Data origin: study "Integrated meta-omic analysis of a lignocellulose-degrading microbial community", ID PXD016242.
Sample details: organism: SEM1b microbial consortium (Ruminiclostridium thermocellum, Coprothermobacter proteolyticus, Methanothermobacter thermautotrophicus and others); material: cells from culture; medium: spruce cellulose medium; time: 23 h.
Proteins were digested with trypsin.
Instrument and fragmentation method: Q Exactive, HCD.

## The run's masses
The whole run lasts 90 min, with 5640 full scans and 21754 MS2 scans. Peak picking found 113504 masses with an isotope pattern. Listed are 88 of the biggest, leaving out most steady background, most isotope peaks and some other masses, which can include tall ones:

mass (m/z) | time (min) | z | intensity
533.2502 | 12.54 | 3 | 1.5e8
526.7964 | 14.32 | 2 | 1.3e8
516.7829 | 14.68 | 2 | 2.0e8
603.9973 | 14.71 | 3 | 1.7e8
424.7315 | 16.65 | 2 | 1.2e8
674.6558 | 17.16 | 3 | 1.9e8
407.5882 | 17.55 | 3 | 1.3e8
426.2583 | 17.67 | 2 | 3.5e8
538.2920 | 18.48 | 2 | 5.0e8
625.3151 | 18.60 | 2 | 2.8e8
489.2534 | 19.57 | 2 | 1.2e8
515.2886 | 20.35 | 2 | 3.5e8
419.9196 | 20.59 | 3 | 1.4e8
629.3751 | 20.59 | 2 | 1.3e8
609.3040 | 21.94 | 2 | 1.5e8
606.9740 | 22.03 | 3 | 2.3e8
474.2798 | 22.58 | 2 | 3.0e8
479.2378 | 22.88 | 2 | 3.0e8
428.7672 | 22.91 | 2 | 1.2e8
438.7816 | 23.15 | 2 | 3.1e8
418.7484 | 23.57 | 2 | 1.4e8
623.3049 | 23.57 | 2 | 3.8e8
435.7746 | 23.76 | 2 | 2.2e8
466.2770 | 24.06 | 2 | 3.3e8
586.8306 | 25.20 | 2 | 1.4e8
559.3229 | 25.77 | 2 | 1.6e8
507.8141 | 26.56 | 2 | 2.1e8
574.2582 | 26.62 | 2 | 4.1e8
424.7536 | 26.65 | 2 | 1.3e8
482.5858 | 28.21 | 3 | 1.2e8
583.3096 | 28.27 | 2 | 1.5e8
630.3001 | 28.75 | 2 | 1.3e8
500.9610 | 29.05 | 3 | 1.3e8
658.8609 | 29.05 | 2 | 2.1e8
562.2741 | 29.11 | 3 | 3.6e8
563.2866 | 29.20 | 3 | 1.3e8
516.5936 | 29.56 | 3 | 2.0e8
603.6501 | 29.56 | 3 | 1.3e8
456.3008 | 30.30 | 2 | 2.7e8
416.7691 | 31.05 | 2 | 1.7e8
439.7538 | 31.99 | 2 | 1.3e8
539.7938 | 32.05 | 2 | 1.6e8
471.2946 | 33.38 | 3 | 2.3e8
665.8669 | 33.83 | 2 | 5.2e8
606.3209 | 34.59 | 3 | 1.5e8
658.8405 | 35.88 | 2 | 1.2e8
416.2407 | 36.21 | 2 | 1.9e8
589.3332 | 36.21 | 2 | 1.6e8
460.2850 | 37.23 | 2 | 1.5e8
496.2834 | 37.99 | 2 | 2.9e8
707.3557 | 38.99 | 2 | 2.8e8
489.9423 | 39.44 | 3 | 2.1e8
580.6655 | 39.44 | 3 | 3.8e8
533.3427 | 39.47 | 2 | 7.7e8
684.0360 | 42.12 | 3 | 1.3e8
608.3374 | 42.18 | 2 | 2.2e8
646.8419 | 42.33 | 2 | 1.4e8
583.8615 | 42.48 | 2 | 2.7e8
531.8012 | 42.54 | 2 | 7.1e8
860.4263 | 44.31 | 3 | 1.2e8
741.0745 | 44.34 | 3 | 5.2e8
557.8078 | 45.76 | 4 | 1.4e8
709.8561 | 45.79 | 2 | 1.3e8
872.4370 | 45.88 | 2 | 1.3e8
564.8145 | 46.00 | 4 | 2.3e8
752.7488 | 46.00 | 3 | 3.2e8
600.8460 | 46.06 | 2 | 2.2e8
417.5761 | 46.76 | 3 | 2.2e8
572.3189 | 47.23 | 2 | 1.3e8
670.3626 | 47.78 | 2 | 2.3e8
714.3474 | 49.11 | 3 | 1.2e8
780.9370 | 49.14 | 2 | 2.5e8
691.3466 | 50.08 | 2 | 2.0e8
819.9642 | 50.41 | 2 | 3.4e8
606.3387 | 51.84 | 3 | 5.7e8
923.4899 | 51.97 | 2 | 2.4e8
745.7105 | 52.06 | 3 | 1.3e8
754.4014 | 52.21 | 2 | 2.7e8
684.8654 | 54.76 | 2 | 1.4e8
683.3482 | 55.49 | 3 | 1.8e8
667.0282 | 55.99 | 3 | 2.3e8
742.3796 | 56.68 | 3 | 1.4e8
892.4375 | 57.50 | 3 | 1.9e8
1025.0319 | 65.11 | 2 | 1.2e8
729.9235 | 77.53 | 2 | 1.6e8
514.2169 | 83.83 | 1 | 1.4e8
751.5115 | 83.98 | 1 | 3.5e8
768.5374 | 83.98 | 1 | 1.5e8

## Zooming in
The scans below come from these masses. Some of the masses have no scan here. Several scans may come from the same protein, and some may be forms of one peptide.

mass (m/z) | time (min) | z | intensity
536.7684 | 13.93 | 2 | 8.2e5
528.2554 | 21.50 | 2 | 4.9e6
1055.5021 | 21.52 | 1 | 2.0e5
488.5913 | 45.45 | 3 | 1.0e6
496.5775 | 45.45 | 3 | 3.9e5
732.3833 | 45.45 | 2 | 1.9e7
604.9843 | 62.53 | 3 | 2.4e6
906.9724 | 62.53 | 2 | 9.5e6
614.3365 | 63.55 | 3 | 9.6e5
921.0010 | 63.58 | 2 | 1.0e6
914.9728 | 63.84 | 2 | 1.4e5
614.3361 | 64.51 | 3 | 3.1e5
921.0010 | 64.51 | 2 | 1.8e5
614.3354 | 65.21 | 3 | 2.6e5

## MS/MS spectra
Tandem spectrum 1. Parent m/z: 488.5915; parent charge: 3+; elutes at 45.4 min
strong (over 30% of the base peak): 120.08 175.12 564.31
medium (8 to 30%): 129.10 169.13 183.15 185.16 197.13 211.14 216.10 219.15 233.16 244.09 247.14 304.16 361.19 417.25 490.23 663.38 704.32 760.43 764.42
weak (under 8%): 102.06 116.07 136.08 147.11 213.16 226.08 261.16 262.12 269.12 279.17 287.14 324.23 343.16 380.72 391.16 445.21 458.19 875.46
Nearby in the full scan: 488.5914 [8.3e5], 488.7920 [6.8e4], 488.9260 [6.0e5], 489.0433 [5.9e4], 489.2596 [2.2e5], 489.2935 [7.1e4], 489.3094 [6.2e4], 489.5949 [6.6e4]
Sequence: VFNEVDPVFLER - high, 99%
Fragment matches: 102.06 (imm E); 120.08 (imm F); 169.13 (internal PV-CO); 175.12 (y1); 197.13 (internal PV); 216.10 (internal NE-CO); 219.15 (a2); 226.08 (internal NE-H2O); 233.16 (internal FL-CO); 244.09 (internal NE); 247.14 (b2); 261.16 (internal FL); 262.12 (internal FN); 287.14 (y2-NH3); 304.16 (y2); 343.16 (internal NEV); 361.19 (b3); 380.72 (y6²⁺); 391.16 (internal FNE); 417.25 (y3); 458.19 (internal NEVD); 490.23 (b4); 564.31 (y4); 663.38 (y5); 704.32 (b6); 760.43 (y6); 875.46 (y7)

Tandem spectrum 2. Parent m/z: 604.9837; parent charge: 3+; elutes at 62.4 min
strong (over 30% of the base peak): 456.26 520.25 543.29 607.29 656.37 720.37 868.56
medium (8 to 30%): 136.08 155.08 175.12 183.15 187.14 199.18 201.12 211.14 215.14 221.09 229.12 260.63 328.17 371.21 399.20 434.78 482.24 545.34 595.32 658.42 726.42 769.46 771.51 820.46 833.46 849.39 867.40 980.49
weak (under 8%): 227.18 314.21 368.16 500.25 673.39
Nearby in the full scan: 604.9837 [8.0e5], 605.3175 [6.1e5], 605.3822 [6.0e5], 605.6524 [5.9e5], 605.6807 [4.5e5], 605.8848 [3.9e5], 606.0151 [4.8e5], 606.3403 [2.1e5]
Sequence: YGFPGPFTILISPTM(+15.99)R - high, 99%
Fragment matches: 136.08 (imm Y); 175.12 (y1); 221.09 (b2); 260.63 (y4²⁺); 314.21 (internal LIS); 368.16 (b3); 399.20 (internal FPGP); 456.26 (y4-CH4SO); 500.25 (internal PGPFT); 520.25 (y4); 543.29 (y5-CH4SO); 607.29 (y5); 656.37 (y6-CH4SO); 720.37 (y6); 769.46 (y7-CH4SO); 833.46 (y7); 849.39 (b8-H2O); 867.40 (b8); 980.49 (b9)
Probably mixed in: IDIPLIGIISR, 2+, precursor 605.38. Ions: 229.12 (b2); 545.34 (y5); 658.42 (y6); 771.51 (y7); 868.56 (y8)

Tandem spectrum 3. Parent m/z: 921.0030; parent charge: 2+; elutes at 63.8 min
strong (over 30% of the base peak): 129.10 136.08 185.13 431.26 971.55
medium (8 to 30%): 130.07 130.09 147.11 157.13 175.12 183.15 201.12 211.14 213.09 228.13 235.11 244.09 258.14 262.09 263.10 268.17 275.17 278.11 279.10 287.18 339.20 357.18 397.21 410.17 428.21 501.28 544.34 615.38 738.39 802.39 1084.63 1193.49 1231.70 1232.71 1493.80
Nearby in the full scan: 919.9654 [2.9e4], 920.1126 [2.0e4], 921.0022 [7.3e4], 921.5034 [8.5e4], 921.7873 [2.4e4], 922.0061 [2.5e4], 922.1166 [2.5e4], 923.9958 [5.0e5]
Sequence: LAYN(+0.98)FFINQ(+0.98)LAIGVQK - low, 50% or LAYN(+0.98)FFIN(+0.98)QLAIGVQK - low, 45%
Positional isomers that this scan does not fully resolve.
Fragment matches for the first candidate: 129.10 (y1-H2O); 130.09 (y1-NH3); 136.08 (imm Y); 147.11 (y1); 157.13 (a2); 185.13 (b2); 228.13 (internal IN); 235.11 (internal AY); 244.09 (internal NQ(+0.98)); 258.14 (y2-NH3); 263.10 (internal N(+0.98)F); 275.17 (y2); 279.10 (internal YN(+0.98)); 357.18 (internal INQ(+0.98)); 410.17 (internal N(+0.98)FF); 428.21 (internal NQ(+0.98)LA); 431.26 (y4); 544.34 (y5); 615.38 (y6); 971.55 (y9); 1084.63 (y10); 1231.70 (y11); 1232.71 (y11 M+1); 1493.80 (y13)

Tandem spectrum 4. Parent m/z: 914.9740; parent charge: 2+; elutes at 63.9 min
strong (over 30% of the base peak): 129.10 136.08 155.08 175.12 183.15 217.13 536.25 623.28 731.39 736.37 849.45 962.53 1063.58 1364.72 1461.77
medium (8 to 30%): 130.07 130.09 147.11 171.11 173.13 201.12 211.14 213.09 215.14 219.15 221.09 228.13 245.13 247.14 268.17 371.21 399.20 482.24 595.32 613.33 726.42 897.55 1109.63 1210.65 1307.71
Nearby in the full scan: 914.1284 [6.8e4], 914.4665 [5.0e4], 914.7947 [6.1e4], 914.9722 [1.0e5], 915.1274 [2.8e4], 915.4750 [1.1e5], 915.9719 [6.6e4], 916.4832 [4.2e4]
Against scan 2, this peptide measures about 16.00 Da heavier. The peaks in common include that scan's b2 and y1. Moved by the same mass: that scan's y4 to 536.25, y5 to 623.28, y6 to 736.37, y7 to 849.45.
Sequence: YGFPGPFTILISP(+15.99)TM(+15.99)R - medium, 75%
Fragment matches: 136.08 (imm Y); 155.08 (internal PG); 173.13 (internal IS-CO); 175.12 (y1); 201.12 (internal IS); 215.14 (internal TI); 217.13 (internal FP-CO); 221.09 (b2); 245.13 (internal FP); 399.20 (internal FPGP); 536.25 (y4); 613.33 (internal PGPFTI); 623.28 (y5); 731.39 (y13²⁺); 736.37 (y6); 849.45 (y7); 962.53 (y8); 1063.58 (y9); 1210.65 (y10); 1307.71 (y11); 1364.72 (y12); 1461.77 (y13)

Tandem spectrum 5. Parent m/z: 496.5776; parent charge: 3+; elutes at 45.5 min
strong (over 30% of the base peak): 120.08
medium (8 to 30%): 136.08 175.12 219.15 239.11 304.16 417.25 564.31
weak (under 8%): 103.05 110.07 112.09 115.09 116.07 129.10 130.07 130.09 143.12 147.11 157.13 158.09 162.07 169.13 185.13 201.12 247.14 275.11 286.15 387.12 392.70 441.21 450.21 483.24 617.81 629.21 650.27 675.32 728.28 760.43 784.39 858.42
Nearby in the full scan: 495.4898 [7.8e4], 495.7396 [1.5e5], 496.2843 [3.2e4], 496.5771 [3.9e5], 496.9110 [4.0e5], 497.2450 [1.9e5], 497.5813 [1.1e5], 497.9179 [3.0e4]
Compared with scan 1, the neutral mass is about 23.96 Da heavier. Shared peaks include that scan's b2, y1, y2, y3, y4 and y6. Shifted by that mass: scan 1's b6 to 728.28.
Sequence: VFNEVDPVFLER, carrying an aluminium ion in place of three protons (+23.958 Da) at an undetermined site - fairly high, 90%
Fragment matches: 112.09 (imm R-NH3); 120.08 (imm F); 158.09 (y1-NH3); 175.12 (y1); 219.15 (a2); 247.14 (b2); 286.15 (y2-H2O); 304.16 (y2); 417.25 (y3); 441.21 (y7-H2O²⁺); 450.21 (y7²⁺); 564.31 (y4); 728.28 (b6); 760.43 (y6)

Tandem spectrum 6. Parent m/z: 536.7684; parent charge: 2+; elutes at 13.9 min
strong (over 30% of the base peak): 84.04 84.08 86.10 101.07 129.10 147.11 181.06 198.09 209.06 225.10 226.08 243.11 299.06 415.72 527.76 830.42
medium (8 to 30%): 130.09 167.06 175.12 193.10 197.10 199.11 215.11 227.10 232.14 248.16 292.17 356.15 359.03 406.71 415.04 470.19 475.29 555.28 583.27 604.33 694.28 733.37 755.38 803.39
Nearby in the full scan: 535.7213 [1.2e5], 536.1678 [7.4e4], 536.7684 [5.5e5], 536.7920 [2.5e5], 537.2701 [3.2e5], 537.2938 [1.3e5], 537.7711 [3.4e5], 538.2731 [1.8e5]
Sequence: QNPEENLTK - high, 99%
Fragment matches: 84.04 (imm E-H2O); 84.08 (imm K-NH3); 86.10 (imm L/I); 101.07 (a1); 129.10 (y1-H2O); 130.09 (y1-NH3); 147.11 (y1); 199.11 (internal PE-CO); 215.11 (a2); 225.10 (b2-H2O); 226.08 (b2-NH3); 227.10 (internal PE); 243.11 (b2); 248.16 (y2); 356.15 (internal PEE); 406.71 (y7-H2O²⁺); 415.72 (y7²⁺); 470.19 (internal NPEE); 475.29 (y4); 527.76 (p-H2O²⁺); 583.27 (internal PEENL); 604.33 (y5); 694.28 (b6-H2O); 733.37 (y6); 830.42 (y7)

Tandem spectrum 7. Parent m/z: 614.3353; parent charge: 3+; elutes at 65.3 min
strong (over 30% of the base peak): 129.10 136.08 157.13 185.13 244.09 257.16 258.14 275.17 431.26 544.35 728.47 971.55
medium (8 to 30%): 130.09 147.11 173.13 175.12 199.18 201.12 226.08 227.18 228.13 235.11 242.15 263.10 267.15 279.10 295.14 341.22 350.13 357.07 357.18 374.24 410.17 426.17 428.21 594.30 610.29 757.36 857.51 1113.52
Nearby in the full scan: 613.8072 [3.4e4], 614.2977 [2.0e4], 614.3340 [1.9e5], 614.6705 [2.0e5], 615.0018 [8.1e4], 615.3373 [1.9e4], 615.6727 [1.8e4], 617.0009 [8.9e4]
Sequence: LAYN(+0.98)FFINQ(+0.98)LAIGVQK - fairly high, 90%
Fragment matches: 129.10 (y1-H2O); 130.09 (y1-NH3); 136.08 (imm Y); 147.11 (y1); 157.13 (a2); 185.13 (b2); 228.13 (internal IN); 235.11 (internal AY); 242.15 (internal AIG); 244.09 (internal NQ(+0.98)); 257.16 (y2-H2O); 258.14 (y2-NH3); 263.10 (internal N(+0.98)F); 267.15 (internal FF-CO); 275.17 (y2); 279.10 (internal YN(+0.98)); 295.14 (internal FF); 341.22 (internal AIGV); 350.13 (internal AYN(+0.98)); 357.18 (internal INQ(+0.98)); 374.24 (y3); 410.17 (internal N(+0.98)FF); 426.17 (internal YN(+0.98)F); 428.21 (internal NQ(+0.98)LA); 431.26 (y4); 544.35 (y5); 610.29 (b5); 728.47 (y7); 757.36 (b6); 857.51 (y8); 971.55 (y9); 1113.52 (b9)

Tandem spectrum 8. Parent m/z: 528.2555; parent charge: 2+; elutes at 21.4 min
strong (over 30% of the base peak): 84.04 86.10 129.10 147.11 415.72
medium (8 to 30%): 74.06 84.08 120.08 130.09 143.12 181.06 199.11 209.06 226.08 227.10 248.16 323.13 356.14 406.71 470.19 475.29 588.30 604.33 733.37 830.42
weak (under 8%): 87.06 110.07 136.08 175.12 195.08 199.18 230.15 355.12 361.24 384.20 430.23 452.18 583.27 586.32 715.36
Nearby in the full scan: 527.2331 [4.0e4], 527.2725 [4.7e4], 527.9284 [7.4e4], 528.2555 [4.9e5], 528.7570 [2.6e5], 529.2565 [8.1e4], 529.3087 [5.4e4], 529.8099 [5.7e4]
Against scan 6, this peptide measures about 17.03 Da lighter. The peaks in common include that scan's y1, y2, y4, y5, y6, y7 and y7²⁺. Shifted by that mass: scan 6's b2 to 226.08.
Sequence: (-17.03)-QNPEENLTK - high, 99%
Fragment matches: 74.06 (imm T); 84.04 (a1); 84.08 (imm K-NH3); 86.10 (imm L/I); 87.06 (imm N); 129.10 (y1-H2O); 130.09 (y1-NH3); 147.11 (y1); 199.11 (internal PE-CO); 209.06 (b2-NH3); 226.08 (b2); 227.10 (internal PE); 230.15 (y2-H2O); 248.16 (y2); 323.13 (b3); 356.14 (internal PEE); 361.24 (y3); 406.71 (y7-H2O²⁺); 415.72 (y7²⁺); 452.18 (b4); 470.19 (internal NPEE); 475.29 (y4); 583.27 (internal PEENL); 586.32 (y5-H2O); 604.33 (y5); 715.36 (y6-H2O); 733.37 (y6); 830.42 (y7)

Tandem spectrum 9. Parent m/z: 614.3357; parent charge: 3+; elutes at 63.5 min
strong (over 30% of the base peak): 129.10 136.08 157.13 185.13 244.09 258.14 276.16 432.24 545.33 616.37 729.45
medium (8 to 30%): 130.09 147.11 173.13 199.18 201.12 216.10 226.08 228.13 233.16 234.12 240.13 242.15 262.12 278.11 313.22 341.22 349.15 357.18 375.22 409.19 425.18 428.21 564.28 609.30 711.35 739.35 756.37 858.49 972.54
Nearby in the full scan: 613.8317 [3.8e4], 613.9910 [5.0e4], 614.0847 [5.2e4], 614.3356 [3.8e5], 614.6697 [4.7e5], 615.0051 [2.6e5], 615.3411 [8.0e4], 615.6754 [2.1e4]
Sequence: LAYNFFINQ(+0.98)LAIGVQ(+0.98)K - fairly high, 90% or LAYNFFIN(+0.98)QLAIGVQ(+0.98)K - very low, 5%
Positional isomers that this scan does not fully resolve.
Fragment matches for the first candidate: 129.10 (y1-H2O); 130.09 (y1-NH3); 136.08 (imm Y); 147.11 (y1); 157.13 (a2); 185.13 (b2); 216.10 (internal NQ(+0.98)-CO); 228.13 (internal IN); 234.12 (internal NF-CO); 242.15 (internal AIG); 244.09 (internal NQ(+0.98)); 258.14 (y2-H2O); 262.12 (internal NF); 276.16 (y2); 278.11 (internal YN); 341.22 (internal AIGV); 349.15 (internal AYN); 357.18 (internal INQ(+0.98)); 375.22 (y3); 409.19 (internal NFF); 425.18 (internal YNF); 428.21 (internal NQ(+0.98)LA); 432.24 (y4); 545.33 (y5); 609.30 (b5); 616.37 (y6); 729.45 (y7); 739.35 (b6-NH3); 756.37 (b6); 858.49 (y8); 972.54 (y9)

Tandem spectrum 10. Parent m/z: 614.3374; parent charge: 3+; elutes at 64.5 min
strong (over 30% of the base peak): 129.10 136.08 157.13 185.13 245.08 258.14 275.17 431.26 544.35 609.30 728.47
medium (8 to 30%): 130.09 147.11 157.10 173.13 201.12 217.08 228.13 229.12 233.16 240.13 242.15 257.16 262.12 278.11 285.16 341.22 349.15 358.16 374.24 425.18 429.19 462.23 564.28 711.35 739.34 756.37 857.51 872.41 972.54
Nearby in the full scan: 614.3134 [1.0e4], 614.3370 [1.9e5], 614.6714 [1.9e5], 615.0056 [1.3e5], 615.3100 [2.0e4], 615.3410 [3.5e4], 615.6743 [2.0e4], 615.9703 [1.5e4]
The same precursor as scan 9. A modification may sit on another residue here, which would move the fragments between the two sites. Shared peaks include scan 9's b2, b5, b6, y1 and y9.
Sequence: LAYNFFIN(+0.98)Q(+0.98)LAIGVQK - fairly high, 95%
Fragment matches: 129.10 (y1-H2O); 130.09 (y1-NH3); 136.08 (imm Y); 147.11 (y1); 157.10 (internal GV); 157.13 (a2); 185.13 (b2); 201.12 (internal IN(+0.98)-CO); 217.08 (internal N(+0.98)Q(+0.98)-CO); 228.13 (internal VQ); 229.12 (internal IN(+0.98)); 242.15 (internal AIG); 245.08 (internal N(+0.98)Q(+0.98)); 257.16 (y2-H2O); 258.14 (y2-NH3); 262.12 (internal NF); 275.17 (y2); 278.11 (internal YN); 285.16 (internal GVQ); 341.22 (internal AIGV); 349.15 (internal AYN); 358.16 (internal IN(+0.98)Q(+0.98)); 374.24 (y3); 425.18 (internal YNF); 431.26 (y4); 462.23 (b4); 544.35 (y5); 609.30 (b5); 728.47 (y7); 739.34 (b6-NH3); 756.37 (b6); 857.51 (y8); 972.54 (y9)

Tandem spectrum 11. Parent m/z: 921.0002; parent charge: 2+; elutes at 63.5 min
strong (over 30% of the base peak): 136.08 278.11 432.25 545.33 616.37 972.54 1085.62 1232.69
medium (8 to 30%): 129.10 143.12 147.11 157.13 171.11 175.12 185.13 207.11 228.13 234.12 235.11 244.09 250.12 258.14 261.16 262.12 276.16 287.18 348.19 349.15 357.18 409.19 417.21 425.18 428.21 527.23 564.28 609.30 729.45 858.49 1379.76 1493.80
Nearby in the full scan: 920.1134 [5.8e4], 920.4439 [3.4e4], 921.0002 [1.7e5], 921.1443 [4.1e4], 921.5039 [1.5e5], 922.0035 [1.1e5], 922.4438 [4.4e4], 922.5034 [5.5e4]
Same neutral mass as scan 9, in a different charge state and at about the same time. Recurring here: scan 9's y1, y2, y4, y5, y6, y7, y8 and y9.
Sequence: LAYNFFINQ(+0.98)LAIGVQ(+0.98)K - fairly high, 95%
Fragment matches: 129.10 (y1-H2O); 136.08 (imm Y); 143.12 (internal IG-CO); 147.11 (y1); 157.13 (a2); 171.11 (internal IG); 185.13 (b2); 207.11 (internal AY-CO); 228.13 (internal IN); 234.12 (internal NF-CO); 235.11 (internal AY); 244.09 (internal NQ(+0.98)); 250.12 (internal YN-CO); 258.14 (y2-H2O); 261.16 (internal FI); 262.12 (internal NF); 276.16 (y2); 278.11 (internal YN); 348.19 (b3); 349.15 (internal AYN); 357.18 (internal INQ(+0.98)); 409.19 (internal NFF); 425.18 (internal YNF); 428.21 (internal NQ(+0.98)LA); 432.25 (y4); 545.33 (y5); 609.30 (b5); 616.37 (y6); 729.45 (y7); 858.49 (y8); 972.54 (y9); 1085.62 (y10); 1232.69 (y11); 1379.76 (y12); 1493.80 (y13)

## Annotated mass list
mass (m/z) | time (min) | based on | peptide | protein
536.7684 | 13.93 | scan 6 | QNPEENLTK | Fe-S oxidoreductase (B5Y9U8)
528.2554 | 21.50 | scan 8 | (-17.03)-QNPEENLTK | Fe-S oxidoreductase (B5Y9U8)
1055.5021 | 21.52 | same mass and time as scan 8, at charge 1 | (-17.03)-QNPEENLTK | Fe-S oxidoreductase (B5Y9U8)
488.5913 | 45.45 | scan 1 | VFNEVDPVFLER | Fe-S oxidoreductase (B5Y9U8)
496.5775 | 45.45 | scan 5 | VFNEVDPVFLER and an aluminium ion in place of three protons (+23.958 Da), position not fixed by the fragments | Fe-S oxidoreductase (B5Y9U8)
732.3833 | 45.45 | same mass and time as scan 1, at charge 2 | VFNEVDPVFLER | Fe-S oxidoreductase (B5Y9U8)
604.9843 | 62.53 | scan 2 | YGFPGPFTILISPTM(+15.99)R | Fe-S oxidoreductase (B5Y9U8)
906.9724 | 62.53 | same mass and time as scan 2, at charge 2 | YGFPGPFTILISPTM(+15.99)R | Fe-S oxidoreductase (B5Y9U8)
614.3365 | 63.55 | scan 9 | LAYNFFINQ(+0.98)LAIGVQ(+0.98)K (site uncertain) | Fe-S oxidoreductase (B5Y9U8)
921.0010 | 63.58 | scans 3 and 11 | LAYNFFINQ(+0.98)LAIGVQ(+0.98)K | Fe-S oxidoreductase (B5Y9U8)
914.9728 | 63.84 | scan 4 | YGFPGPFTILISP(+15.99)TM(+15.99)R (uncertain) | Fe-S oxidoreductase (B5Y9U8), if the peptide is right
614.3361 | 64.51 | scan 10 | LAYNFFIN(+0.98)Q(+0.98)LAIGVQK | Fe-S oxidoreductase (B5Y9U8)
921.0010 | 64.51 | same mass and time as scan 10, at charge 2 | LAYNFFIN(+0.98)Q(+0.98)LAIGVQK | Fe-S oxidoreductase (B5Y9U8)
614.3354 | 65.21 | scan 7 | LAYN(+0.98)FFINQ(+0.98)LAIGVQK | Fe-S oxidoreductase (B5Y9U8)

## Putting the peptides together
- Scans 1, 2, 3, 5, 6, 7, 8, 9, 10 and 11: 4 peptides of Fe-S oxidoreductase (COPRO5265_1239, B5Y9U8, Coprothermobacter proteolyticus). These scans cover residues 21-29, 66-93 and 101-116 of its 477 residues. Scan 4 may belong here too.